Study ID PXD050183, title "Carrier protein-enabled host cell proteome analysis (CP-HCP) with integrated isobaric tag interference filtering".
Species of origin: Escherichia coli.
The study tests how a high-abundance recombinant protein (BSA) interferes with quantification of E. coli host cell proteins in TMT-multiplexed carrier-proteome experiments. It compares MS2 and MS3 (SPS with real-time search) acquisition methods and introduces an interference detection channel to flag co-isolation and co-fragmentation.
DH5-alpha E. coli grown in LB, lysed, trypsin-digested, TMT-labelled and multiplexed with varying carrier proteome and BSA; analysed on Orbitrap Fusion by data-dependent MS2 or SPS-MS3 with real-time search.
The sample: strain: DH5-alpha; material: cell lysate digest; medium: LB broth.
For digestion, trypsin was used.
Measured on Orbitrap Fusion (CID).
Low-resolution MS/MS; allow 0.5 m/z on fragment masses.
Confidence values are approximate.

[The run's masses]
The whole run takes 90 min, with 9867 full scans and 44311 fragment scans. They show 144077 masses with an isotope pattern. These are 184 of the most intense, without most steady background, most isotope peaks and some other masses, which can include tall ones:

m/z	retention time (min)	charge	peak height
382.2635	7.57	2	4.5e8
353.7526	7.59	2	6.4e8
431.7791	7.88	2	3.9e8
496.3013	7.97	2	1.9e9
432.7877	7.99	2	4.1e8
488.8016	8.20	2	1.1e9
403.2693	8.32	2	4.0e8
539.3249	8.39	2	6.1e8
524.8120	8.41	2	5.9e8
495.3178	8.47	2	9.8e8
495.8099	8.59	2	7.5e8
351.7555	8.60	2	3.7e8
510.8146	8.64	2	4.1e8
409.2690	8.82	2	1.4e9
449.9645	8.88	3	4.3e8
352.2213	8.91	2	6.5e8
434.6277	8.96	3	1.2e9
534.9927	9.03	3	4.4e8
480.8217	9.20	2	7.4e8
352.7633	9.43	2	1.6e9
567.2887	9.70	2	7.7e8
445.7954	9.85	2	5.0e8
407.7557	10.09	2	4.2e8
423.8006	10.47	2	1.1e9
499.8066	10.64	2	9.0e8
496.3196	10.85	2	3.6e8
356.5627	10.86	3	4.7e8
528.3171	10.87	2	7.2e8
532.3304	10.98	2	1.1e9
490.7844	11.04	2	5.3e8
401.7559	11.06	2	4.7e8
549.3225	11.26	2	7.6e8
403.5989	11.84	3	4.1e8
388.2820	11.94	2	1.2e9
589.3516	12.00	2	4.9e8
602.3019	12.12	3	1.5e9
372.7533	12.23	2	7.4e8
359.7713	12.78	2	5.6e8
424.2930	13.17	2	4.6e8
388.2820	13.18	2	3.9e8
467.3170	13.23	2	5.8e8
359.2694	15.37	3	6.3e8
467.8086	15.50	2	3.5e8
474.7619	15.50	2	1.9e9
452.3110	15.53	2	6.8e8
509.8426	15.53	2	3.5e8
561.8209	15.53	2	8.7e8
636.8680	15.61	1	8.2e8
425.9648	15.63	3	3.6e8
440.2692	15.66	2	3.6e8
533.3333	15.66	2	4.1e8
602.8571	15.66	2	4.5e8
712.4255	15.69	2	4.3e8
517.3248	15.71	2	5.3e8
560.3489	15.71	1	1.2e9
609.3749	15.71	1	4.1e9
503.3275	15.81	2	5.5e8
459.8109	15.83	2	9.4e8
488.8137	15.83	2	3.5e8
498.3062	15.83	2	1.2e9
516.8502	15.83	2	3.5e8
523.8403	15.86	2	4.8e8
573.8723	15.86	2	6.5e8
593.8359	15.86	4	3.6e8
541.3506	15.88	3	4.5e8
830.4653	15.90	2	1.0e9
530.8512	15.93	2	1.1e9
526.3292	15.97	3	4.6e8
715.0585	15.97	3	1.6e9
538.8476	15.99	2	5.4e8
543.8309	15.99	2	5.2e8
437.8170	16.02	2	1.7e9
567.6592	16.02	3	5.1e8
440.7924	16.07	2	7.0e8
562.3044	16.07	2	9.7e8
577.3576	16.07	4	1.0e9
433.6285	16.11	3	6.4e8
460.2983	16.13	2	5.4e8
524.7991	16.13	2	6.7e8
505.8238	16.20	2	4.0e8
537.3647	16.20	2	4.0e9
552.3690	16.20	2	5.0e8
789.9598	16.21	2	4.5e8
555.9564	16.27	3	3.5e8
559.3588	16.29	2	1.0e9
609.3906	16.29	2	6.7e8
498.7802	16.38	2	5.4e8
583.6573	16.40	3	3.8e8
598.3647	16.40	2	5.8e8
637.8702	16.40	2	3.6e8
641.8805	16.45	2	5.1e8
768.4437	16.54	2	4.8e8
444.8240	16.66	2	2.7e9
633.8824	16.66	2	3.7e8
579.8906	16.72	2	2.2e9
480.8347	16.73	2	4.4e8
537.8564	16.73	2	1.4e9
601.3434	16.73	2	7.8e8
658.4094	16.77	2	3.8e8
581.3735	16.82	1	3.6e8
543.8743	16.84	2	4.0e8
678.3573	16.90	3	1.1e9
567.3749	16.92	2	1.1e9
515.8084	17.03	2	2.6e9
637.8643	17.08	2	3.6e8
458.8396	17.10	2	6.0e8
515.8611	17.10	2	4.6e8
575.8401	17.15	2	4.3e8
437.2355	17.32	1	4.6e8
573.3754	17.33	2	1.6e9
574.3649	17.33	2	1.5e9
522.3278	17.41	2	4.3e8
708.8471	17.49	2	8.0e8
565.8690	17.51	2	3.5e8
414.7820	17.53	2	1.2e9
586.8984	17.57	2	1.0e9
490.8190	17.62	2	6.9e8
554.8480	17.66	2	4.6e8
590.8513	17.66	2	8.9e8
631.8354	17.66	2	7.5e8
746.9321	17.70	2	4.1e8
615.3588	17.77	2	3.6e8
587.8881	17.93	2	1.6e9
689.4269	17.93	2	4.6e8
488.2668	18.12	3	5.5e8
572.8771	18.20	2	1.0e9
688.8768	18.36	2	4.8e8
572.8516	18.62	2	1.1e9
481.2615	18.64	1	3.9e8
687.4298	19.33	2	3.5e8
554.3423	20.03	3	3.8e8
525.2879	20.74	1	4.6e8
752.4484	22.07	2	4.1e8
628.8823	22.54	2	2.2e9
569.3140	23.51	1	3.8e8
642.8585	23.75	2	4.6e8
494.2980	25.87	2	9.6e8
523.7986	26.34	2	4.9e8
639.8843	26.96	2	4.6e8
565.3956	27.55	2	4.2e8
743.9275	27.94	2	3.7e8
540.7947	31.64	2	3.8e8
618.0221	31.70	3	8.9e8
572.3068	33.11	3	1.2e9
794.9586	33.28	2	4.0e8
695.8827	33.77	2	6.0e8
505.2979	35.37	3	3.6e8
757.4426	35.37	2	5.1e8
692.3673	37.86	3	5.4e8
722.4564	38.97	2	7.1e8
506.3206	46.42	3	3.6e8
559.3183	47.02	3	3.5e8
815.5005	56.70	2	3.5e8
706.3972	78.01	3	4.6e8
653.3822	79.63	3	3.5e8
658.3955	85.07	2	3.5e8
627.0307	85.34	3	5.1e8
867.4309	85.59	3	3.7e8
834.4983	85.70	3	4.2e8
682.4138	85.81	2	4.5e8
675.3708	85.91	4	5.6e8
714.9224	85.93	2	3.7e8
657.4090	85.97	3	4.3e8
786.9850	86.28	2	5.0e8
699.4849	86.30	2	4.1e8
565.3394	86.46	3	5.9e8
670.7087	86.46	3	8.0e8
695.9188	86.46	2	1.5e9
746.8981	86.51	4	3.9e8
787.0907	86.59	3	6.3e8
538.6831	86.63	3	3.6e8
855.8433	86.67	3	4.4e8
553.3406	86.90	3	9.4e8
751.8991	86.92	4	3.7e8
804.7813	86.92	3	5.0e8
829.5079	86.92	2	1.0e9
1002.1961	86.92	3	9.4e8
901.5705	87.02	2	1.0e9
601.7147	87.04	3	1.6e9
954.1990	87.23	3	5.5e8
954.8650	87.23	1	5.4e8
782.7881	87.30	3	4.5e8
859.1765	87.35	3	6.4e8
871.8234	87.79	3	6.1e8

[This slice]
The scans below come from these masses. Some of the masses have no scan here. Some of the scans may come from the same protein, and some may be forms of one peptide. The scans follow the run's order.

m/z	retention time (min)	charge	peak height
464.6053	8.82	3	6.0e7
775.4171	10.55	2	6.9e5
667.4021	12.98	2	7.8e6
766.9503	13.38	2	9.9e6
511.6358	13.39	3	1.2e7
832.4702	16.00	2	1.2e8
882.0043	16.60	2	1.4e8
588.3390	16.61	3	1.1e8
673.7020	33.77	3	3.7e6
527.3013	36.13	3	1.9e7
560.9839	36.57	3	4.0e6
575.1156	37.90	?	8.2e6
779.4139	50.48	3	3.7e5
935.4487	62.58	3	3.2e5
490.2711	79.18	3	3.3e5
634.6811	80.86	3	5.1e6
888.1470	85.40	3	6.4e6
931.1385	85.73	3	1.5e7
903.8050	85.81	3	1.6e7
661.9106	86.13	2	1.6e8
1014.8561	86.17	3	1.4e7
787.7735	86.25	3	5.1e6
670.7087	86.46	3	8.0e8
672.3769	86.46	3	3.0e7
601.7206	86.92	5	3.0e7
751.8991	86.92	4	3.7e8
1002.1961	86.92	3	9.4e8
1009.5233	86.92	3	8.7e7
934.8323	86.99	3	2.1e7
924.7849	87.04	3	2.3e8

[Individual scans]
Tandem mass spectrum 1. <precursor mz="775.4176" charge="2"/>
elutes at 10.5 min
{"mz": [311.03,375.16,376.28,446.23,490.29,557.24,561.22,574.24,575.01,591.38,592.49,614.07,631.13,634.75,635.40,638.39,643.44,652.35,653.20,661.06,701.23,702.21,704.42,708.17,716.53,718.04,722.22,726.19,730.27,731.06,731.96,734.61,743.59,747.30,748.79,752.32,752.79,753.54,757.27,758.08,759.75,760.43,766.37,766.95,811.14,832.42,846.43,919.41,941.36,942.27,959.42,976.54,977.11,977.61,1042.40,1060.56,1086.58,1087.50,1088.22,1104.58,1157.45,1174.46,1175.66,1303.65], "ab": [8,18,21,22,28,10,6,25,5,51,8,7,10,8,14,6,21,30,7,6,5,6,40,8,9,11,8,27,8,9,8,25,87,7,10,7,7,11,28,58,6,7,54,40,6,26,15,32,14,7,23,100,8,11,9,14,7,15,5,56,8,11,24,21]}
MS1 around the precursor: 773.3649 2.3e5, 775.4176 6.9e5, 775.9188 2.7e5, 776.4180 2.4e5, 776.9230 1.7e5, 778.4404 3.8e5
Proposed peptides:
#1 VM[+15.9949]QAQGSQLTNK[+229.1629] [99%]
Protein: Serine hydroxymethyltransferase (glyA, Q8XA55)
Marked peaks: y7 = 976.54; y8 = 1104.58; prec-H2O^2+ = 766.37; y3 = 591.38; y4 = 704.42; y6 = 919.41; y10^2+ = 652.35; y2 = 490.29; y11^2+ = 726.19; y5 = 832.42; b5 = 574.24; y9 = 1175.66; b9 = 959.42; b4 = 446.23; y10-H2O^2+ = 643.44; y10 = 1303.65; y1 = 376.28; b3 = 375.16; b8 = 846.43; y8-NH3 = 1087.50; b9-H2O = 941.36; b10 = 1060.56; b11 = 1174.46; b5-NH3 = 557.24; b6 = 631.13; b10-H2O = 1042.40; y3 iso1 = 592.49; b11-NH3 = 1157.45; y8-H2O = 1086.58; b9-H2O iso1 = 942.27; b7-NH3 = 701.23

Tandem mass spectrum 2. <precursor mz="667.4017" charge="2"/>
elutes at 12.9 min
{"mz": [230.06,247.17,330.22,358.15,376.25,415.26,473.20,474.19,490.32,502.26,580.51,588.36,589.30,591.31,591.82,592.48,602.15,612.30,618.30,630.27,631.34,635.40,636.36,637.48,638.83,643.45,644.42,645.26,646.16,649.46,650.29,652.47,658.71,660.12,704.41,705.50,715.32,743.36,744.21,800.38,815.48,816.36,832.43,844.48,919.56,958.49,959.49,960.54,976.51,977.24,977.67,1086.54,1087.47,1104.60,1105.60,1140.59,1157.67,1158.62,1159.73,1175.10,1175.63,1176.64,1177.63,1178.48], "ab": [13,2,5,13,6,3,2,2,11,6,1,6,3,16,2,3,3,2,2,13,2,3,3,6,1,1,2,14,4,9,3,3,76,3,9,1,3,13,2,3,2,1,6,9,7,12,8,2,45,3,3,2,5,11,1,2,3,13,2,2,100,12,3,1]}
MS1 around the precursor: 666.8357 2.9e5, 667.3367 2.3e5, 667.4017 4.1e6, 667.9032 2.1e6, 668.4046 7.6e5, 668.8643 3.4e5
Against scan 1, this peptide measures about 216.03 Da lighter. Recurring here: scan 1's y1, y2, y3, y4, y5, y6 and y7. Moved by the same mass: scan 1's b5 to 358.15 (b1 here), b6 to 415.26 (b2 here), b8 to 630.27 (b4 here), b9 to 743.36 (b5 here), b10 to 844.48 (b6 here).
Proposed peptides:
#1 [+229.1629]-QGSQLTNK[+229.1629] [99%]
Protein: Serine hydroxymethyltransferase (glyA, Q8XA55)
Marked peaks: prec-H2O^2+ = 658.71; y7 = 976.51; y3 = 591.31; b4 = 630.27; b5 = 743.36; b1 = 358.15; b7 = 958.49; y2 = 490.32; y4 = 704.41; b6 = 844.48; y6 = 919.56; y5 = 832.43; b3 = 502.26; y1 = 376.25; a1 = 330.22; b2 = 415.26; a3 = 474.19; b5 iso1 = 744.21; y2-NH3 = 473.20; b4-H2O = 612.30; b4 iso1 = 631.34; y4 iso1 = 705.50

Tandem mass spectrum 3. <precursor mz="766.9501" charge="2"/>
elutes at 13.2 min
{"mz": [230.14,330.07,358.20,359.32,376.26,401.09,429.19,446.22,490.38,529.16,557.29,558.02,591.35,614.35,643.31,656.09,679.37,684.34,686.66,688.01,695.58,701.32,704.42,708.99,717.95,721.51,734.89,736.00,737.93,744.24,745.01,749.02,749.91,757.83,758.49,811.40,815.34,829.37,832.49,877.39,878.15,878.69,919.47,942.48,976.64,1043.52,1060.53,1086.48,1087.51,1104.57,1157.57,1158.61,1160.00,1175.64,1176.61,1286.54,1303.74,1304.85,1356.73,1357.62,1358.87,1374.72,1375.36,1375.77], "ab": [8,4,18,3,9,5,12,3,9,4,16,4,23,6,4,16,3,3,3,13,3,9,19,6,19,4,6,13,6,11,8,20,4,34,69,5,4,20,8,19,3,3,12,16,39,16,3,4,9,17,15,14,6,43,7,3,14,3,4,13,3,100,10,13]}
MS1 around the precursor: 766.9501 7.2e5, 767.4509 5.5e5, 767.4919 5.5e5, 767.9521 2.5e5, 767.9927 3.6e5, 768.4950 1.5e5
Compared with scan 2, the neutral mass is about 199.10 Da heavier. Shared peaks include that scan's b1, y1, y2, y3, y4, y5, y6 and y7. Shifted by that mass: that scan's b2 to 614.35 (b4 here), b3 to 701.32 (b5 here), b4 to 829.37 (b6 here), b5 to 942.48 (b7 here), b6 to 1043.52 (b8 here).
Proposed peptides:
#1 [+229.1629]-QAQGSQLTNK[+229.1629] [99%]
Protein: Serine hydroxymethyltransferase (glyA, Q8XA55)
Marked peaks: y9 = 1175.64; y7 = 976.64; prec-H2O^2+ = 757.83; y3 = 591.35; b6 = 829.37; y4 = 704.42; b1 = 358.20; y8 = 1104.57; b3 = 557.29; b7 = 942.48; b8 = 1043.52; b9 = 1157.57; b2 = 429.19; y6 = 919.47; y8-NH3 = 1087.51; y2 = 490.38; b5 = 701.32; y1 = 376.26; y5 = 832.49; y9 iso1 = 1176.61; b4 = 614.35; a2 = 401.09; b6-H2O = 811.40; a3 = 529.16; y8-H2O = 1086.48; a1 = 330.07; b5-NH3 = 684.34; b1 iso1 = 359.32

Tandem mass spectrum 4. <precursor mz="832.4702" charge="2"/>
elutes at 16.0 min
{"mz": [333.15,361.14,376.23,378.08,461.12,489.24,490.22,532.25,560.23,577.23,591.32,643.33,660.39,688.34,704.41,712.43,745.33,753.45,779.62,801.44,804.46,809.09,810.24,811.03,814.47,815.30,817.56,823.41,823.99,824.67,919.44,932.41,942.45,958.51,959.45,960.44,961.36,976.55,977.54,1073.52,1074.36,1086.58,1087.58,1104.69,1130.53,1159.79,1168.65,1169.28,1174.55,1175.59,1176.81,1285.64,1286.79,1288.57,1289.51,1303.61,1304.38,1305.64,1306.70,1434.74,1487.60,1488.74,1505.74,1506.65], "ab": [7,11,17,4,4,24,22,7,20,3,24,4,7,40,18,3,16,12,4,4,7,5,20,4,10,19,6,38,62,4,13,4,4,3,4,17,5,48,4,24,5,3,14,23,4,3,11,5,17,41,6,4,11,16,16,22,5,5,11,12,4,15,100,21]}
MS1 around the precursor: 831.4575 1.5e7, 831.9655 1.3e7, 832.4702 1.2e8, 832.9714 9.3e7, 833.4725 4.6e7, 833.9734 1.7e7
Against scan 3, the neutral mass is about 131.04 Da heavier. The peaks in common include that scan's y1, y3, y4, y6, y7, y8 and y9. Shifted by that mass: scan 3's b1 to 489.24 (b2 here), b2 to 560.23 (b3 here), b3 to 688.34 (b4 here), b4 to 745.33 (b5 here), b6 to 960.44 (b7 here).
Proposed peptides:
#1 [+229.1629]-MQAQGSQLTNK[+229.1629] [99%]
Protein: Serine hydroxymethyltransferase (glyA, Q8XA55)
Marked peaks: y7 = 976.55; y9 = 1175.59; b4 = 688.34; prec-H2O^2+ = 823.41; y3 = 591.32; b8 = 1073.52; b2 = 489.24; y8 = 1104.69; y10 = 1303.61; b3 = 560.23; b6-NH3 = 815.30; y4 = 704.41; y1 = 376.23; b7 = 960.44; b9 = 1174.55; b10 = 1288.57; b10 iso1 = 1289.51; b5 = 745.33; y8-NH3 = 1087.58; y6 = 919.44; b1 = 361.14; y5-H2O = 814.47; a1 = 333.15; a3 = 532.25; a6 = 804.46; a4 = 660.39; b7 iso1 = 961.36; b8 iso1 = 1074.36; a2 = 461.12; y10-H2O^2+ = 643.33; a7 = 932.41; y10-H2O = 1285.64; y7 iso1 = 977.54; b7-H2O = 942.45; y7-NH3 = 959.45; y7-H2O = 958.51; y8-H2O = 1086.58

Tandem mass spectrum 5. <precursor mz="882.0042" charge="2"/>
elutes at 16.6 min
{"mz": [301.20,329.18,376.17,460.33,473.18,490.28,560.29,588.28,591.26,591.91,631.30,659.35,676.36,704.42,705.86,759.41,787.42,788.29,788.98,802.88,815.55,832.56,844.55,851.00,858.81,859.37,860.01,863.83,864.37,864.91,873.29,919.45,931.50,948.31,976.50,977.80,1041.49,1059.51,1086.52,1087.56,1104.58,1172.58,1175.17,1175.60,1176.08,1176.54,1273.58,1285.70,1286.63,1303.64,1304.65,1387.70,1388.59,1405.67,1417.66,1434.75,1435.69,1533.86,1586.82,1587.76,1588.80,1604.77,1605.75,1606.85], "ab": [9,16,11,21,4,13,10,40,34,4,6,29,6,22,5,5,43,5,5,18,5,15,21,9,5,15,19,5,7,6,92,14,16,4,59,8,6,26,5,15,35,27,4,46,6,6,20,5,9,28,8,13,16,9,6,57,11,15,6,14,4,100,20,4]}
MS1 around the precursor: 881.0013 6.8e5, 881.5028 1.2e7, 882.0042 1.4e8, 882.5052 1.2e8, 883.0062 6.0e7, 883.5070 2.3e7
Compared with scan 4, this peptide measures about 99.07 Da heavier. Recurring here: scan 4's y1, y3, y4, y6, y7, y8, y9 and y10. Shifted by that mass: scan 4's b1 to 460.33 (b2 here), b2 to 588.28 (b3 here), b3 to 659.35 (b4 here), b4 to 787.42 (b5 here), b5 to 844.55 (b6 here).
Proposed peptides:
#1 [+229.1629]-VMQAQGSQLTNK[+229.1629] [99%]
Protein: Serine hydroxymethyltransferase (glyA, Q8XA55)
Marked peaks: prec-H2O^2+ = 873.29; y7 = 976.50; y11 = 1434.75; y9 = 1175.60; b5 = 787.42; b3 = 588.28; y8 = 1104.58; y3 = 591.26; b4 = 659.35; y10 = 1303.64; b9 = 1172.58; b8 = 1059.51; y4 = 704.42; b2 = 460.33; b6 = 844.55; b10 = 1273.58; b1 = 329.18; b7 = 931.50; y5 = 832.56; y8-NH3 = 1087.56; y6 = 919.45; b11 = 1387.70; y2 = 490.28; y1 = 376.17; y11 iso1 = 1435.69; a3 = 560.29; y10-NH3 = 1286.63; a1 = 301.20; y10 iso1 = 1304.65; y11-NH3 = 1417.66; a4 = 631.30; b8-H2O = 1041.49; y8-H2O = 1086.52; y10-H2O = 1285.70; y5-NH3 = 815.55; a5 = 759.41; b5 iso1 = 788.29; y2-NH3 = 473.18

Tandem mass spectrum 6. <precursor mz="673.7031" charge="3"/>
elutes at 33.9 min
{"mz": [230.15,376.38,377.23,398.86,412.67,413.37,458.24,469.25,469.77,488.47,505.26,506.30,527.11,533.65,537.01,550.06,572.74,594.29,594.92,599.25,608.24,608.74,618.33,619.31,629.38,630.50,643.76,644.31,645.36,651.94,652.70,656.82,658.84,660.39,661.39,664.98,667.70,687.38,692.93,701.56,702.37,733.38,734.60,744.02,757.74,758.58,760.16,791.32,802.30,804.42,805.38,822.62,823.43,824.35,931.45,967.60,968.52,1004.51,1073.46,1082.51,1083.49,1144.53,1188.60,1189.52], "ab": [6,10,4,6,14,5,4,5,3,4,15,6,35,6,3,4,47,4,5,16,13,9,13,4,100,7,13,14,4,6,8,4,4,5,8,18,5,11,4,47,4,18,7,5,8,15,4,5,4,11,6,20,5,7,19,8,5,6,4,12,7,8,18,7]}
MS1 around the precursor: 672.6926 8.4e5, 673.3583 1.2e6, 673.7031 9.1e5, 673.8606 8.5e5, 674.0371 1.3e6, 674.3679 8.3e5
Proposed peptides:
#1 [+229.1629]-IDATGHIDYADLEK[+229.1629] [99%]
Protein: Serine hydroxymethyltransferase (glyA, Q8XA55)
Marked peaks: b11^2+ = 701.56; b8^2+ = 527.11; b13^2+ = 822.62; y4 = 733.38; b9-H2O^2+ = 599.25; y2 = 505.26; b10^2+ = 644.31; b6^2+ = 412.67; y3 = 618.33; b9^2+ = 608.24; y7 = 1082.51; b5 = 687.38; y5 = 804.42; y1 = 376.38; b12^2+ = 757.74; y6 = 967.60; y7 iso1 = 1083.49; b6 = 824.35; y2 iso1 = 506.30; y5 iso1 = 805.38; b7^2+ = 469.25; y6 iso1 = 968.52; y3 iso1 = 619.31; b2 = 458.24; y1 iso1 = 377.23

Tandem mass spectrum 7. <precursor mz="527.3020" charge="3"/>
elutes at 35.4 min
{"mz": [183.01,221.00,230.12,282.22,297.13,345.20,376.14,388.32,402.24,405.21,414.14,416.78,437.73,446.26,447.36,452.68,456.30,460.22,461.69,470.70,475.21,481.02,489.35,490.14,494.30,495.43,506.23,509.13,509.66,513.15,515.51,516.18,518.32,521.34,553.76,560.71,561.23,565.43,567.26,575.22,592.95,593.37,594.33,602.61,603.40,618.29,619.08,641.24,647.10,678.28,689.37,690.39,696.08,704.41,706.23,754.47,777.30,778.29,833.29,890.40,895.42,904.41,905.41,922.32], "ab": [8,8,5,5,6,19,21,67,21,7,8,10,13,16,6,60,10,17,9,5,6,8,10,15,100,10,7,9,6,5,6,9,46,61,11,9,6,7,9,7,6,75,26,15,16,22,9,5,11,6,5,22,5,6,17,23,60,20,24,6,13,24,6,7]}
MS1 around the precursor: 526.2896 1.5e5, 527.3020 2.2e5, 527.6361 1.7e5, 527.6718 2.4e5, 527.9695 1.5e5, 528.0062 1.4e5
Proposed peptides:
#1 [+229.1629]-LIHPIAMDDGLR [99%]
Protein: Elongation factor Tu (tufA, P0A6N3)
Marked peaks: y9^2+ = 494.30; b3 = 593.37; prec-H2O^3+ = 521.34; y7 = 777.30; b3 iso1 = 594.33; b4 = 690.39; b9^2+ = 618.29; b5^2+ = 402.24; y7 iso1 = 778.29; y3 = 345.20; y6 = 706.23; y4 = 460.22; b6^2+ = 437.73; b10^2+ = 647.10; y10-H2O^2+ = 553.76; b2 = 456.30; b8^2+ = 560.71; a3 = 565.43; y5 = 575.22; b3^2+ = 297.13; y8 = 890.40

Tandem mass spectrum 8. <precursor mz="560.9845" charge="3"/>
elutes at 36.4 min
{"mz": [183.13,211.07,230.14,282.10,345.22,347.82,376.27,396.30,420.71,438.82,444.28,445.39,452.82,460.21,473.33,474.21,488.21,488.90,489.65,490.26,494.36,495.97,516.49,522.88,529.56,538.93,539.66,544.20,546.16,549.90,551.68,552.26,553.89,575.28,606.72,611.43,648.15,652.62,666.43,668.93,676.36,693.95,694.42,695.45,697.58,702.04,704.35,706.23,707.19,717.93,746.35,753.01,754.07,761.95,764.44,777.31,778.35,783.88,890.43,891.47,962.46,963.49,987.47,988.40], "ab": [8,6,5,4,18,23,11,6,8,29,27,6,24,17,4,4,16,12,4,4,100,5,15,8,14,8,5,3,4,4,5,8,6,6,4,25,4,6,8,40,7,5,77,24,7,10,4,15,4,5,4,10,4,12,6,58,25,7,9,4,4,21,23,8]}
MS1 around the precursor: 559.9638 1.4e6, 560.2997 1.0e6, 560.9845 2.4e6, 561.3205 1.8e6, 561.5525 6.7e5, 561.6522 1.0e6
Against scan 7, this peptide measures about 101.05 Da heavier. The peaks in common include that scan's y3, y4, y5, y6, y7, y8 and y9^2+. Shifted by that mass, divided by the ion's charge: that scan's b3 to 694.42 (b4 here), b3^2+ to 347.82 (b4^2+ here), b5^2+ to 452.82 (b6^2+ here), b6^2+ to 488.21 (b7^2+ here), b8^2+ to 611.43 (b9^2+ here).
Proposed peptides:
#1 [+229.1629]-TLIHPIAMDDGLR [99%]
Protein: Elongation factor Tu (tufA, P0A6N3)
Marked peaks: y9^2+ = 494.36; b4 = 694.42; y7 = 777.31; b10^2+ = 668.93; b2 = 444.28; y7 iso1 = 778.35; b9^2+ = 611.43; b6^2+ = 452.82; b4 iso1 = 695.45; y9 = 987.47; b4^2+ = 347.82; y3 = 345.22; y4 = 460.21; b7^2+ = 488.21; y6 = 706.23; y8 = 890.43; a4 = 666.43; y9 iso1 = 988.40; b11^2+ = 697.58; y5 = 575.28; b5^2+ = 396.30; b2 iso1 = 445.39; y6 iso1 = 707.19; y8 iso1 = 891.47

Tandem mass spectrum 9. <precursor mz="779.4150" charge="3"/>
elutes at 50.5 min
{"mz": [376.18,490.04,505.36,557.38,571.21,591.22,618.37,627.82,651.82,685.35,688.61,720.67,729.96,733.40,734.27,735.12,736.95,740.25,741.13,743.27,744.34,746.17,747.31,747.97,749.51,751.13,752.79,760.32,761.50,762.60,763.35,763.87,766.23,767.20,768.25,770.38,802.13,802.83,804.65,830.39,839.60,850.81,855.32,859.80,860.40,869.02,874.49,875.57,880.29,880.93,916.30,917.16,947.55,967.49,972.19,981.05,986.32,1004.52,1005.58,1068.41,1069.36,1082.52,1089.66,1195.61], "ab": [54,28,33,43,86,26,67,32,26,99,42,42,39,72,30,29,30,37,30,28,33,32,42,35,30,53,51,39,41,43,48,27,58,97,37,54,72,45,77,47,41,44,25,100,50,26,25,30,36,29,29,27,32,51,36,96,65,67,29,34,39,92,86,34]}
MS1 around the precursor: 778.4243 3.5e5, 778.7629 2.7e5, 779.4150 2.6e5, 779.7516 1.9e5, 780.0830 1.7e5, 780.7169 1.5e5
Relative to scan 6, this peptide measures about 317.14 Da heavier. Recurring here: scan 6's y1, y2, y3, y4, y6 and y7. Moved by the same mass, divided by the ion's charge: that scan's b5 to 1004.52 (b8 here), b6^2+ to 571.21 (b9^2+ here), b7^2+ to 627.82 (b10^2+ here), b8^2+ to 685.35 (b11^2+ here), b9^2+ to 767.20 (b12^2+ here).
Proposed peptides:
#1 [+229.1629]-PYGIDATGHIDYADLEK[+229.1629] [99%]
Protein: Serine hydroxymethyltransferase (glyA, Q8XA55)
Marked peaks: b14^2+ = 859.80; b11^2+ = 685.35; b12^2+ = 767.20; b16^2+ = 981.05; y7 = 1082.52; b9^2+ = 571.21; y4 = 733.40; y3 = 618.37; b8 = 1004.52; y1 = 376.18; y6 = 967.49; b13^2+ = 802.83; y8 = 1195.61; y2 = 505.36; b7 = 947.55; b10^2+ = 627.82; y11^2+ = 746.17; y4 iso1 = 734.27; b15^2+ = 916.30

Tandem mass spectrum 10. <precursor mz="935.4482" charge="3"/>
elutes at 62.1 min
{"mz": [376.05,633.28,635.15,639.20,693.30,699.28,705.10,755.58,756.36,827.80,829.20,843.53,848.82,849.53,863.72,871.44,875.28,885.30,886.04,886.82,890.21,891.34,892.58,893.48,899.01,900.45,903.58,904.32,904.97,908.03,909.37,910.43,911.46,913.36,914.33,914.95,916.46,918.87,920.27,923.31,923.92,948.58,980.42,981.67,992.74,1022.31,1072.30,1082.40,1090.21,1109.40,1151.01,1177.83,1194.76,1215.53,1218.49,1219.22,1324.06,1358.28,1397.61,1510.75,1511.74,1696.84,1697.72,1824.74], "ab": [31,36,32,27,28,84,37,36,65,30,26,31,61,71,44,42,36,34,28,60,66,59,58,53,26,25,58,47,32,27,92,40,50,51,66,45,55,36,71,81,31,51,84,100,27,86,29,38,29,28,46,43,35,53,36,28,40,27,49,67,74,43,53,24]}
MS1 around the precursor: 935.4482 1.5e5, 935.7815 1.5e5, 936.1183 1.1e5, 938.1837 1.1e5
Proposed peptides:
#1 [+229.1629]-EM[+15.9949]NIADYDAELWQAM[+15.9949]EQEK[+229.1629] [90%]
Protein: Serine hydroxymethyltransferase (glyA, Q8XA55)
Marked peaks: y5 = 909.37; b15^2+ = 1022.31; y6 = 980.42; b10^2+ = 699.28; b11 iso1 = 1511.74; b11 = 1510.75; b12^2+ = 848.82; b18^2+ = 1215.53; b12 iso1 = 1697.72; b14^2+ = 948.58; b13^2+ = 913.36; b10 = 1397.61; b12 = 1696.84; y5 iso1 = 910.43; b7 = 1082.40; y3 = 633.28; b9^2+ = 635.15; y1 = 376.05; y14-NH3^2+ = 992.74; b13 = 1824.74

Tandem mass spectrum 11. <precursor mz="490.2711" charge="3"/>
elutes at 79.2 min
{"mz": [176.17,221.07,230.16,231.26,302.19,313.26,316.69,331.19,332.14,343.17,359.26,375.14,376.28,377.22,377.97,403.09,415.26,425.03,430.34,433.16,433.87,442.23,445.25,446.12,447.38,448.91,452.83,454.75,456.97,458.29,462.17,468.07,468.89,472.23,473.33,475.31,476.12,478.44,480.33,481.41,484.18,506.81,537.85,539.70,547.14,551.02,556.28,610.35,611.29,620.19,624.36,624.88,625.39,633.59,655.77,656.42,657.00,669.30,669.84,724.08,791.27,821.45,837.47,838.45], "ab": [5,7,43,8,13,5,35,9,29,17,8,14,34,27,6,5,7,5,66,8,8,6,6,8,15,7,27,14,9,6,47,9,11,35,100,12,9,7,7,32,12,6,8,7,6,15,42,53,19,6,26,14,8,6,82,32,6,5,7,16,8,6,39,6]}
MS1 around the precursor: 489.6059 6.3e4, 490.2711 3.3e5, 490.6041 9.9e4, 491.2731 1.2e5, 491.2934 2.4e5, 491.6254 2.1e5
Proposed peptides: no peptide assigned

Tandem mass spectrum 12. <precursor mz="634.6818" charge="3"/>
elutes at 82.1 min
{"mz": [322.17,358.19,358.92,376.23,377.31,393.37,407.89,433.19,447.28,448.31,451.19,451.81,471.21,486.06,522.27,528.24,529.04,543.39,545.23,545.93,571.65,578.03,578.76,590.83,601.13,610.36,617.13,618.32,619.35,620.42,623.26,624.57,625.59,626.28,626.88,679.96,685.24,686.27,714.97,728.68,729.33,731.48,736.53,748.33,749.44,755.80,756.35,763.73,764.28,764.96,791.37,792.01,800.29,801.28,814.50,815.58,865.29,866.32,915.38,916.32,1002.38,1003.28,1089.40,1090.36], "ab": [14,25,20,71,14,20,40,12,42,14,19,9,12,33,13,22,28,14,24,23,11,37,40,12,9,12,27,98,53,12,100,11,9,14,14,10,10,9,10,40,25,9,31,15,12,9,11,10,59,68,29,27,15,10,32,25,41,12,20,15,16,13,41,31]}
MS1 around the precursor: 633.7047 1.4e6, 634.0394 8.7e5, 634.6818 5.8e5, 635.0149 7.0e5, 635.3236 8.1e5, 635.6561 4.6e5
Proposed peptides:
#1 [+229.1629]-GGFSAYSGVVDWAK[+229.1629] [99%]
Protein: Serine hydroxymethyltransferase (glyA, Q8XA55)
Marked peaks: y1 = 376.23; b13^2+ = 764.28; y2 = 447.28; b12^2+ = 728.68; b10^2+ = 578.03; y1-H2O = 358.19; y8^2+ = 545.93; b9^2+ = 528.24; y4 = 748.33; y1 iso1 = 377.31; y2 iso1 = 448.31

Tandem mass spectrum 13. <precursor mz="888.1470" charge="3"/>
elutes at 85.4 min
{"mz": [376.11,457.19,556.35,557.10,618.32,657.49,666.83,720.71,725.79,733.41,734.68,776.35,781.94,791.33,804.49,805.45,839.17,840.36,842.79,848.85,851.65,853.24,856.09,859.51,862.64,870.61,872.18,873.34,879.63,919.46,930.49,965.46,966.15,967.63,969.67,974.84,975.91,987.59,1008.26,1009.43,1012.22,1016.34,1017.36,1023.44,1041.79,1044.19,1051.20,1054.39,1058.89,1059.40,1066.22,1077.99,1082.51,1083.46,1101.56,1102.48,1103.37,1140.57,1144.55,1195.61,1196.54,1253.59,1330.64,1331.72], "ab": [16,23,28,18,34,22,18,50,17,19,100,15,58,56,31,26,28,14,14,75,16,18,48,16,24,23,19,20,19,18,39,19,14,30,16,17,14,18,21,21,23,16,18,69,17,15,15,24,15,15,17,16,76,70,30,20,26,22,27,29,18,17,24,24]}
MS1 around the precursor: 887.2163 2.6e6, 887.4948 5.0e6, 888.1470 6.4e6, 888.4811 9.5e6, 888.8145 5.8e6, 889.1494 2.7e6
Relative to scan 9, this peptide measures about 326.20 Da heavier. The peaks in common include that scan's y1, y3, y4, y6, y7 and y8. Moved by the same mass, divided by the ion's charge: that scan's b8 to 1330.64 (b11 here), b9^2+ to 734.68 (b12^2+ here), b10^2+ to 791.33 (b13^2+ here), b11^2+ to 848.85 (b14^2+ here), b13^2+ to 965.46 (b16^2+ here).
Proposed peptides:
#1 [+229.1629]-NIVPYGIDATGHIDYADLEK[+229.1629] [99%]
Protein: Serine hydroxymethyltransferase (glyA, Q8XA55)
Marked peaks: b12^2+ = 734.68; y7 = 1082.51; b14^2+ = 848.85; b17^2+ = 1023.44; b13^2+ = 791.33; y3 = 618.32; y5 = 804.49; b8 = 1101.56; y6 = 967.63; y8 = 1195.61; b3 = 556.35; y13^2+ = 839.17; b19^2+ or a9 = 1144.55; b11 = 1330.64; b11 iso1 = 1331.72; b2 = 457.19; b8 iso1 = 1102.48; b16^2+ = 965.46; y4 = 733.41; y8 iso1 = 1196.54; y9^2+ = 666.83; y1 = 376.11

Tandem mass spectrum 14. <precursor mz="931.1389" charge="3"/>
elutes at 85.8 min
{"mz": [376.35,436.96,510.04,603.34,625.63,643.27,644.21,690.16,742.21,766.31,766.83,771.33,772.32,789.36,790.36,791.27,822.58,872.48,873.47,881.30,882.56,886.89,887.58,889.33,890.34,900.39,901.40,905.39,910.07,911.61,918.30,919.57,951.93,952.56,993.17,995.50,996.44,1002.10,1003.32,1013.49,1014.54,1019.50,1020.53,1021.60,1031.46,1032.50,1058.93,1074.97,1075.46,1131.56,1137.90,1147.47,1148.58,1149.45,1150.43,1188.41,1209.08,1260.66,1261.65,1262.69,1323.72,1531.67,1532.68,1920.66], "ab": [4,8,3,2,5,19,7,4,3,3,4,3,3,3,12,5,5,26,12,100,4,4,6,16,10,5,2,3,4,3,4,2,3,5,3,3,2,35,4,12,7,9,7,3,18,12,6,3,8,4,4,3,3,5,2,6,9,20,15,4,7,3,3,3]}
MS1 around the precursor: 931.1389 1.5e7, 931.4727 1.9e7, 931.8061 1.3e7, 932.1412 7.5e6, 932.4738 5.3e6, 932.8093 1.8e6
Proposed peptides:
#1 TTDVTGTIELPEGVEMVM[+15.9949]PGDNIK[+229.1629] [95%]
Protein: Elongation factor Tu (tufA, P0A6N3)
Marked peaks: y14^2+ = 881.30; y16^2+ = 1002.10; y6 = 872.48; b10 = 1031.46; b10 iso1 = 1032.50; b10-H2O = 1013.49; y6 iso1 = 873.47; y7 = 1019.50; y6^2+ = 436.96; b10-H2O iso1 = 1014.54; y7 iso1 = 1020.53; y20^2+ = 1188.41; b9-H2O = 900.39; y1 = 376.35; b9 = 918.30; b17^2+ = 886.89; y19^2+ = 1137.90; b8 = 789.36; b8-H2O = 771.33; b9-H2O iso1 = 901.40; y3 = 603.34

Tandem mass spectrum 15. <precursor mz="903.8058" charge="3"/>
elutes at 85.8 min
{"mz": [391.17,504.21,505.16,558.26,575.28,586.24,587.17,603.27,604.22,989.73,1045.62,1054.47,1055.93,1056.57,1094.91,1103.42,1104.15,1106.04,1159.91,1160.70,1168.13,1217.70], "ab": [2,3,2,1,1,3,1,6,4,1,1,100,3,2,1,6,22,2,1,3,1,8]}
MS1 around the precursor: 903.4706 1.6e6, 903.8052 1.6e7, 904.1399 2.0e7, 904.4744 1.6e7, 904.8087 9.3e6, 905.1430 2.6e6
Proposed peptides:
#1 LYNIVPYGIDATGHIDYADLEK[+229.1629] [60%]
Protein: Serine hydroxymethyltransferase (glyA, Q8XA55), if the peptide is right
Marked peaks: y17^2+ = 1054.47; b5 = 603.27; b5-NH3 = 586.24; b4 = 504.21; b3 = 391.17; b5-NH3 iso1 = 587.17

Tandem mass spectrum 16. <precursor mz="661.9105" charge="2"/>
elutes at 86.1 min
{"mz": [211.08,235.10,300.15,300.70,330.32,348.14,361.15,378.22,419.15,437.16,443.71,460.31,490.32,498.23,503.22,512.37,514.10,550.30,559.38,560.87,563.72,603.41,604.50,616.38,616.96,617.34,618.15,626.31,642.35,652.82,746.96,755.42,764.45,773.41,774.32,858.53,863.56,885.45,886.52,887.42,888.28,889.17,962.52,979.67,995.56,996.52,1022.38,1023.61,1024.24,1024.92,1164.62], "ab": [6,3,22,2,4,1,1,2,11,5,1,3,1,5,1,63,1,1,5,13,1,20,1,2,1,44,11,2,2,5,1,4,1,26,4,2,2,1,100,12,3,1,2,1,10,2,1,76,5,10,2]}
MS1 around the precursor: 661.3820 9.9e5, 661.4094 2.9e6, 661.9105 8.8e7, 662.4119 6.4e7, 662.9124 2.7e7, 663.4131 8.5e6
Proposed peptides:
#1 [+229.1629]-MVVTLIHPIA [99%]
Protein: Elongation factor Tu (tufA, P0A6N3)
Marked peaks: b6 = 886.52; b7 = 1023.61; b7^2+ = 512.37; b9^2+ = 617.34; b5 = 773.41; y3 = 300.15; b8^2+ = 560.87; b6 iso1 = 887.42; y4-H2O = 419.15; a7 = 995.56; y4 = 437.16; prec-H2O^2+ = 652.82; b3 = 559.38; b5-H2O = 755.42; b5 iso1 = 774.32; b2 = 460.31; b4-H2O = 642.35

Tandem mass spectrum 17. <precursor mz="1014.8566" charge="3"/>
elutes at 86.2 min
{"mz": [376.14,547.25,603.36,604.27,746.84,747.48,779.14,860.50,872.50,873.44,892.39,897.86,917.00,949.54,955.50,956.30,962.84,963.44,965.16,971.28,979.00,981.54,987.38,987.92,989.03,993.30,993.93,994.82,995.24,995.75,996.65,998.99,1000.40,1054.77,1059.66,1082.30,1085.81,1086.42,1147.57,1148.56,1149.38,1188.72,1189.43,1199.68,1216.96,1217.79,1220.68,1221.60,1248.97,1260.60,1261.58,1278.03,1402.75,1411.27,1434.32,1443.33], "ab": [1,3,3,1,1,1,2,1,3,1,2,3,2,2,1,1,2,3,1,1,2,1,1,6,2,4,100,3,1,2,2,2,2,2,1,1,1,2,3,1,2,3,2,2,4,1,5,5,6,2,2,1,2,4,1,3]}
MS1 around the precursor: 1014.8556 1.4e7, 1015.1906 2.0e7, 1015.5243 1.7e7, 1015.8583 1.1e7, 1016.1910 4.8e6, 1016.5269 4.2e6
Proposed peptides:
#1 [+229.1629]-TTDVTGTIELPEGVEMVM[+15.9949]PGDNIK[+229.1629] + a sodium ion in place of a proton (+21.982 Da) (site open) [25%]
#2 [+229.1629]-TTDVTGTIELPEGVEM[+15.9949]VMPGDNIK[+229.1629] with a sodium ion in place of a proton (+21.982 Da); the site is not settled [10%]
Protein: Elongation factor Tu (tufA, P0A6N3), if the peptide is right
Marked peaks for the leading candidate: y21^2+ = 1248.97; b21^2+ = 1220.68; y3 = 603.36; b3 = 547.25; y6 = 872.50; b9 = 1147.57; b16^2+ = 962.84; b9 iso1 = 1148.56; y6 iso1 = 873.44; y3 iso1 = 604.27

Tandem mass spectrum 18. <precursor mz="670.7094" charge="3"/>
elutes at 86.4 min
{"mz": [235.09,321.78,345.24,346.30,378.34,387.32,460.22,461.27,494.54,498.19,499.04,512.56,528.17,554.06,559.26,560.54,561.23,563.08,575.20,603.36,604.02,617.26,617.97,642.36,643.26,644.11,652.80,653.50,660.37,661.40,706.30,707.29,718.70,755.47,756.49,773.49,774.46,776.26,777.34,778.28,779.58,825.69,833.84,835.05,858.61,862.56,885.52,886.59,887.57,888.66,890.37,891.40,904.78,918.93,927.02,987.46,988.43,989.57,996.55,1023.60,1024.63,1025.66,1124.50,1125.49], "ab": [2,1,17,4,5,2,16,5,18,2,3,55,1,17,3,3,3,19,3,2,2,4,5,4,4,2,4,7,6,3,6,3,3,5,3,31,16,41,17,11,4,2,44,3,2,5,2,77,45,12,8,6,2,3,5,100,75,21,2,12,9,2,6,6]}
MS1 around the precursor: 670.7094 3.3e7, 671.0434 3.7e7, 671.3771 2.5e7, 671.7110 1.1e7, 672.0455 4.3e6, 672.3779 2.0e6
Compared with scan 8, this peptide measures about 329.17 Da heavier. Shared peaks include that scan's y3, y5, y6, y7, y8, y9 and y9^2+. Shifted by that mass, divided by the ion's charge: that scan's b2 to 773.49 (b5 here), b4 to 1023.60 (b7 here), b4^2+ to 512.56 (b7^2+ here), b7^2+ to 652.80 (b10^2+ here), b10^2+ to 833.84 (b13^2+ here).
Proposed peptides:
#1 [+229.1629]-MVVTLIHPIAMDDGLR [99%]
Protein: Elongation factor Tu (tufA, P0A6N3)
Marked peaks: y9 = 987.46; b6 = 886.59; y9 iso1 = 988.43; b7^2+ = 512.56; b6 iso1 = 887.57; b13^2+ = 833.84; b12^2+ or y14^2+ = 776.26; b5 = 773.49; y10^2+ = 563.08; y9^2+ = 494.54; y10-H2O^2+ or y10-NH3^2+ = 554.06; y7 = 777.34; y3 = 345.24; b5 iso1 = 774.46; y4 or b2 = 460.22; b7 = 1023.60; y7 iso1 = 778.28; b7 iso1 = 1024.63; y8 = 890.37; b4 = 660.37; y6 = 706.30; y10 = 1124.50; b5-H2O = 755.47; b10^2+ = 652.80; b4-H2O = 642.36; b4 iso1 = 661.40; y6 iso1 = 707.29; b3 = 559.26; b5-H2O iso1 = 756.49; y5 = 575.20

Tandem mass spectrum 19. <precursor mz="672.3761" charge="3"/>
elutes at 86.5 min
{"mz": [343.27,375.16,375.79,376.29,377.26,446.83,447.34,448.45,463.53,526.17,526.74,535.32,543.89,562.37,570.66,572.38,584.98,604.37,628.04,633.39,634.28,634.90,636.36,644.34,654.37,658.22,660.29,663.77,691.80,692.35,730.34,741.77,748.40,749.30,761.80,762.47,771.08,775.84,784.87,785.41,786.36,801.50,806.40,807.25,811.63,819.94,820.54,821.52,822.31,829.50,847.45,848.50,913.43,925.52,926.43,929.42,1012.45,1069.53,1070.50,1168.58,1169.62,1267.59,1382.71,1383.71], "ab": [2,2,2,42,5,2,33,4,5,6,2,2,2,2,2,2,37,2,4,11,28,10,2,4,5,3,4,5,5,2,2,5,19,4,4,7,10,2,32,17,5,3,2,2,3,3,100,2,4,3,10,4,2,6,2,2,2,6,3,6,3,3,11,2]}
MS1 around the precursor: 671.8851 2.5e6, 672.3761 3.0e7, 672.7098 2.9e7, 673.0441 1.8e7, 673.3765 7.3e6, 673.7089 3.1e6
Compared with scan 12, the neutral mass is about 113.08 Da heavier. The peaks in common include that scan's y1, y2 and y4. Shifted by that mass, divided by the ion's charge: that scan's b9^2+ to 584.98 (b10^2+ here), b10^2+ to 634.28 (b11^2+ here), b12^2+ to 784.87 (b13^2+ here), b13^2+ to 820.54 (b14^2+ here).
Proposed peptides:
#1 [+229.1629]-IGGFSAYSGVVDWAK[+229.1629] [99%]
Protein: Serine hydroxymethyltransferase (glyA, Q8XA55)
Marked peaks: b14^2+ = 820.54; y1 = 376.29; b10^2+ = 584.98; y2 = 447.34; b13^2+ = 784.87; b11^2+ = 634.28; y4 = 748.40; b12 = 1382.71; y3 = 633.39; y12-H2O^2+ = 771.08; y5 = 847.45; b6 = 762.47; b10 = 1168.58; b7 = 925.52; b9 = 1069.53; y1 iso1 = 377.26; b12^2+ = 691.80; y4 iso1 = 749.30; y2 iso1 = 448.45; y5 iso1 = 848.50; b11 = 1267.59; b9 iso1 = 1070.50; y5-H2O = 829.50; b10 iso1 = 1169.62; b12 iso1 = 1383.71; b4 = 604.37; y4-H2O = 730.34; b7 iso1 = 926.43; b8 = 1012.45; b1 = 343.27

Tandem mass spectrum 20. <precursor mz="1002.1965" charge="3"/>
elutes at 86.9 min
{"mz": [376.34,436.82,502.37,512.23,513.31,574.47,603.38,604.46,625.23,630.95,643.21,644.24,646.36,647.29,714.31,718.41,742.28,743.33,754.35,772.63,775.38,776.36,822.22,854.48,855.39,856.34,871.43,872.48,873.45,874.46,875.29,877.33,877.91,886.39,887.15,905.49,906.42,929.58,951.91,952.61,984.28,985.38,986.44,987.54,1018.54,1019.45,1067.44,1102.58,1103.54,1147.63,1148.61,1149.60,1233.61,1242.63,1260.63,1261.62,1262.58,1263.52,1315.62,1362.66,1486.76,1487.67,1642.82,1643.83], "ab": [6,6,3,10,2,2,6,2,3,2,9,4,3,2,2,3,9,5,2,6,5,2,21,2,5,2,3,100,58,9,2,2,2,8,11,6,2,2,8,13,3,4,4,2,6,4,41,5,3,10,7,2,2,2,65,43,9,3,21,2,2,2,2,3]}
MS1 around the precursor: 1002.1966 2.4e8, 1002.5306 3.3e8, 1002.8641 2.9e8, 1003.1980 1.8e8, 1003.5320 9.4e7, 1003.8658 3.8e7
Relative to scan 14, this peptide measures about 213.17 Da heavier. The peaks in common include that scan's y1, y3, y6 and y6^2+.
Proposed peptides:
#1 [+229.1629]-TTDVTGTIELPEGVEMVMPGDNIK[+229.1629] [99%]
Protein: Elongation factor Tu (tufA, P0A6N3)
Marked peaks: y6 = 872.48; b10 = 1260.63; y6 iso1 = 873.45; b10 iso1 = 1261.62; b18^2+ = 1067.44; b23^2+ = 1315.62; b14^2+ = 822.22; b9 = 1147.63; b16^2+ = 951.91; b15^2+ = 886.39; b9 iso1 = 1148.61; b8 = 1018.54; y3 = 603.38; y1 = 376.34; y6^2+ = 436.82; b13^2+ = 772.63; b7 = 905.49; y8 = 1102.58; y6-NH3 = 855.39; y5 = 775.38; b8 iso1 = 1019.45; y7^2+ = 502.37; y8 iso1 = 1103.54; b4 = 646.36; y4 = 718.41; b14 = 1642.82; y9 = 1233.61; y5 iso1 = 776.36; y10 = 1362.66; y6-H2O = 854.48; y3 iso1 = 604.46; b12 iso1 = 1487.67; b10-H2O = 1242.63; b7 iso1 = 906.42; y6-NH3 iso1 = 856.34; b12 = 1486.76

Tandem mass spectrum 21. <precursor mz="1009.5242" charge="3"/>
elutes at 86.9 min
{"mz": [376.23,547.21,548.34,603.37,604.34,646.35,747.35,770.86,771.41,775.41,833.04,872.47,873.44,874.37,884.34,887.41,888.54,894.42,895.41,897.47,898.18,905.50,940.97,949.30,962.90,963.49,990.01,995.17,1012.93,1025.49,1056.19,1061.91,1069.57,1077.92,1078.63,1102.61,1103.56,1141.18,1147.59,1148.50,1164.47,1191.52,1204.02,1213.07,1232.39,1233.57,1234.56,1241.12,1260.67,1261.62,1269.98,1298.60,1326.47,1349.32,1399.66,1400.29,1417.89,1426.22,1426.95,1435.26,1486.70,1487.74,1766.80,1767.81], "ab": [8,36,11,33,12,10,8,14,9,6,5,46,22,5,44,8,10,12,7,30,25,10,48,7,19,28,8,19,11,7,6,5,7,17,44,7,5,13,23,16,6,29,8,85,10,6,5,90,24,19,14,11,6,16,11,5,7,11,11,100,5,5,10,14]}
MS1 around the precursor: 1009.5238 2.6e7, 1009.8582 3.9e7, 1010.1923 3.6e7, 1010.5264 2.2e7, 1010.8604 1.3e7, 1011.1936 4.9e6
Relative to scan 20, the neutral mass is about 21.98 Da heavier. The peaks in common include that scan's b9, b10, b12, y1, y3, y5, y6 and y8. Moved by the same mass, divided by the ion's charge: scan 20's b15^2+ to 897.47, b16^2+ to 962.90.
Proposed peptides:
#1 [+229.1629]-TTDVTGTIELPEGVEMVMPGDNIK[+229.1629] with a sodium ion in place of a proton (+21.982 Da) (unlocalised) [90%]
Protein: Elongation factor Tu (tufA, P0A6N3)
Marked peaks: y21^2+ = 1241.12; b21^2+ = 1213.07; y15^2+ = 940.97; y6 = 872.47; y14^2+ = 884.34; b3 = 547.21; y3 = 603.37; b15^2+ = 897.47; y20^2+ = 1191.52; b10 = 1260.67; b9 = 1147.59; y6 iso1 = 873.44; b16^2+ = 962.90; b10 iso1 = 1261.62; b18^2+ = 1077.92; b9 iso1 = 1148.50; b22^2+ = 1269.98; y12^2+ = 770.86; y3 iso1 = 604.34; b17^2+ = 1012.93; b3 iso1 = 548.34; y22^2+ = 1298.60; b15-H2O^2+ = 888.54; b7 = 905.50; b4 = 646.35; y14 = 1766.80; y1 = 376.23; b7-H2O = 887.41; b5 = 747.35; y8 = 1102.61; y5 = 775.41; b12 = 1486.70; b12 iso1 = 1487.74; y8 iso1 = 1103.56

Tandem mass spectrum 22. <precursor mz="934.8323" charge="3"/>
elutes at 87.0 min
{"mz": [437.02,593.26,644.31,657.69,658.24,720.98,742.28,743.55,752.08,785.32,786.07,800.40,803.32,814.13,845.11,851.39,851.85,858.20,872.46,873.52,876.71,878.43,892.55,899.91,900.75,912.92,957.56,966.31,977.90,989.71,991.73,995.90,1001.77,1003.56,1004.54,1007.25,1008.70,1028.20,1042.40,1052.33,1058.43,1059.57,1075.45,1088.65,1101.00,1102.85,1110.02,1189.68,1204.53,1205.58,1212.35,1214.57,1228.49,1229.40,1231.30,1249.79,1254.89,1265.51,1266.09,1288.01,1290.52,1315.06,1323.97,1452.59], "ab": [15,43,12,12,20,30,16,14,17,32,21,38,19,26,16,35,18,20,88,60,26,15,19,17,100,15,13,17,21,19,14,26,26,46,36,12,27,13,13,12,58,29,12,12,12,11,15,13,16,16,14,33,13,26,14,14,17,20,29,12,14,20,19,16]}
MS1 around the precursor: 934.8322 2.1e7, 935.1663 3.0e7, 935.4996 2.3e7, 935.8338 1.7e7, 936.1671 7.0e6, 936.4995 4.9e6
Relative to scan 20, the neutral mass is about 202.09 Da lighter. The peaks in common include that scan's y6 and y6^2+. Shifted by that mass, divided by the ion's charge: scan 20's b10 to 1058.43 (b8 here), b14^2+ to 720.98 (b12^2+ here), b15^2+ to 785.32 (b13^2+ here), b18^2+ to 966.31 (b16^2+ here), b23^2+ to 1214.57 (b21^2+ here).
Proposed peptides:
#1 [+229.1629]-DVTGTIELPEGVEMVMPGDNIK[+229.1629] [85%]
Protein: Elongation factor Tu (tufA, P0A6N3)
Marked peaks: b15^2+ = 900.75; y6 = 872.46; y6 iso1 = 873.52; b8 = 1058.43; y7 = 1003.56; y7 iso1 = 1004.54; b14^2+ = 851.39; b21^2+ = 1214.57; b13^2+ = 785.32; b12^2+ = 720.98; b8 iso1 = 1059.57; b16^2+ = 966.31; y6^2+ = 437.02; y18^2+ or b19^2+ = 1101.00

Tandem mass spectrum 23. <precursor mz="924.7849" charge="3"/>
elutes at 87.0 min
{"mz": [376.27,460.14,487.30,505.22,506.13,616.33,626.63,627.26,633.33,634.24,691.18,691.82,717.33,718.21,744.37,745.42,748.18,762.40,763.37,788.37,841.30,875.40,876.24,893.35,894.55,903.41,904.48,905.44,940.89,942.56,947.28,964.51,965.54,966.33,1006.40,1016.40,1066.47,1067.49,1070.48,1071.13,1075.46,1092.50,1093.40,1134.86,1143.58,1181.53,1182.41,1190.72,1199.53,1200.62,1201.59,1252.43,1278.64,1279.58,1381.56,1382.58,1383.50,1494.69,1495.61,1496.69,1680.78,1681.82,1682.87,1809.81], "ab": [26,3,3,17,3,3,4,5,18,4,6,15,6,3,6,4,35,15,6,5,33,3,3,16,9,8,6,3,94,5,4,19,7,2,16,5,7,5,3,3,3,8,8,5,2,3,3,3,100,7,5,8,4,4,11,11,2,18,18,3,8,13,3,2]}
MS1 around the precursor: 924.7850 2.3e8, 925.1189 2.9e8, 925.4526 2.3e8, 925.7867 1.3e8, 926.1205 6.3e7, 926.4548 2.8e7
Against scan 10, the neutral mass is about 31.99 Da lighter. The peaks in common include that scan's y1 and y3. Shifted by that mass, divided by the ion's charge: that scan's b15^2+ to 1006.40, b18^2+ to 1199.53.
Proposed peptides:
#1 [+229.1629]-EMNIADYDAELWQAMEQEK[+229.1629] [99%]
Protein: Serine hydroxymethyltransferase (glyA, Q8XA55)
Marked peaks: b18^2+ = 1199.53; b14^2+ = 940.89; b11^2+ = 748.18; b12^2+ = 841.30; y1 = 376.27; y6 = 964.51; y3 = 633.33; b11 = 1494.69; b11 iso1 = 1495.61; y2 = 505.22; b15^2+ = 1006.40; y5 = 893.35; y4 = 762.40; b10 iso1 = 1382.58; b10 = 1381.56; y7 = 1092.50; b6 = 903.41; b9 = 1252.43; b12 = 1680.78; y6 iso1 = 965.54; b7 = 1066.47; y4-H2O = 744.37; b4 = 717.33; b10^2+ = 691.18; y4 iso1 = 763.37; b5 = 788.37; b7 iso1 = 1067.49; y8 = 1278.64; y3 iso1 = 634.24; y8 iso1 = 1279.58; b16^2+ = 1070.48; y7-NH3 = 1075.46; b8 = 1181.53; b4 iso1 = 718.21; y2 iso1 = 506.13; y2-H2O = 487.30; y3-NH3 = 616.33

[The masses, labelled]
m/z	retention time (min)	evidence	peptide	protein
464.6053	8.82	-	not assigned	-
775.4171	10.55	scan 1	VM[+15.9949]QAQGSQLTNK[+229.1629]	glyA
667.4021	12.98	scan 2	[+229.1629]-QGSQLTNK[+229.1629]	glyA
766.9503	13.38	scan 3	[+229.1629]-QAQGSQLTNK[+229.1629]	glyA
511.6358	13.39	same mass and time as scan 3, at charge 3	[+229.1629]-QAQGSQLTNK[+229.1629]	glyA
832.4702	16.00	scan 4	[+229.1629]-MQAQGSQLTNK[+229.1629]	glyA
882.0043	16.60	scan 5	[+229.1629]-VMQAQGSQLTNK[+229.1629]	glyA
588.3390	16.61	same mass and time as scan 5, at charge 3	[+229.1629]-VMQAQGSQLTNK[+229.1629]	glyA
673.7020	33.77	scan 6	[+229.1629]-IDATGHIDYADLEK[+229.1629]	glyA
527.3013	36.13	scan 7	[+229.1629]-LIHPIAMDDGLR	tufA
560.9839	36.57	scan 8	[+229.1629]-TLIHPIAMDDGLR	tufA
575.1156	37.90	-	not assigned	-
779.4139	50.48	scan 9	[+229.1629]-PYGIDATGHIDYADLEK[+229.1629]	glyA
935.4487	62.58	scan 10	[+229.1629]-EM[+15.9949]NIADYDAELWQAM[+15.9949]EQEK[+229.1629]	glyA
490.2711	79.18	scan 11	not assigned	-
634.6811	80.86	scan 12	[+229.1629]-GGFSAYSGVVDWAK[+229.1629]	glyA
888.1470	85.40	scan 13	[+229.1629]-NIVPYGIDATGHIDYADLEK[+229.1629]	glyA
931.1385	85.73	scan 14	TTDVTGTIELPEGVEMVM[+15.9949]PGDNIK[+229.1629]	tufA
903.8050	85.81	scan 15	LYNIVPYGIDATGHIDYADLEK[+229.1629] (uncertain)	glyA, if the peptide is right
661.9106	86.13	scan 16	[+229.1629]-MVVTLIHPIA	tufA
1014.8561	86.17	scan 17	[+229.1629]-TTDVTGTIELPEGVEMVM[+15.9949]PGDNIK[+229.1629] with a sodium ion in place of a proton (+21.982 Da); the site is not settled (only a guess)	tufA, if the peptide is right
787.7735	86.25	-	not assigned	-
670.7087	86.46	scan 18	[+229.1629]-MVVTLIHPIAMDDGLR	tufA
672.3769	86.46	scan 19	[+229.1629]-IGGFSAYSGVVDWAK[+229.1629]	glyA
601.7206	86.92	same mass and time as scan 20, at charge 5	[+229.1629]-TTDVTGTIELPEGVEMVMPGDNIK[+229.1629]	tufA
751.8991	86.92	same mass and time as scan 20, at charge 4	[+229.1629]-TTDVTGTIELPEGVEMVMPGDNIK[+229.1629]	tufA
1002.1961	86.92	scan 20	[+229.1629]-TTDVTGTIELPEGVEMVMPGDNIK[+229.1629]	tufA
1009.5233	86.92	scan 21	[+229.1629]-TTDVTGTIELPEGVEMVMPGDNIK[+229.1629] plus a sodium ion in place of a proton (+21.982 Da), site not determined	tufA
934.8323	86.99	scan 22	[+229.1629]-DVTGTIELPEGVEMVMPGDNIK[+229.1629]	tufA
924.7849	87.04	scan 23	[+229.1629]-EMNIADYDAELWQAMEQEK[+229.1629]	glyA

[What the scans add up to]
- Scans 1, 2, 3, 4, 5, 6, 9, 10, 12, 13, 19 and 23: 10 peptides of Serine hydroxymethyltransferase (glyA, Q8XA55). These scans cover residues 5-23, 43-54, 141-160 and 171-185 of its 417 residues. Scan 15 may belong here too.
- Scans 7, 8, 14, 16, 18, 20, 21 and 22: 6 peptides of Elongation factor Tu (tufA, P0A6N3). These scans cover residues 335-374 of its 394 residues. Scan 17 may belong here too.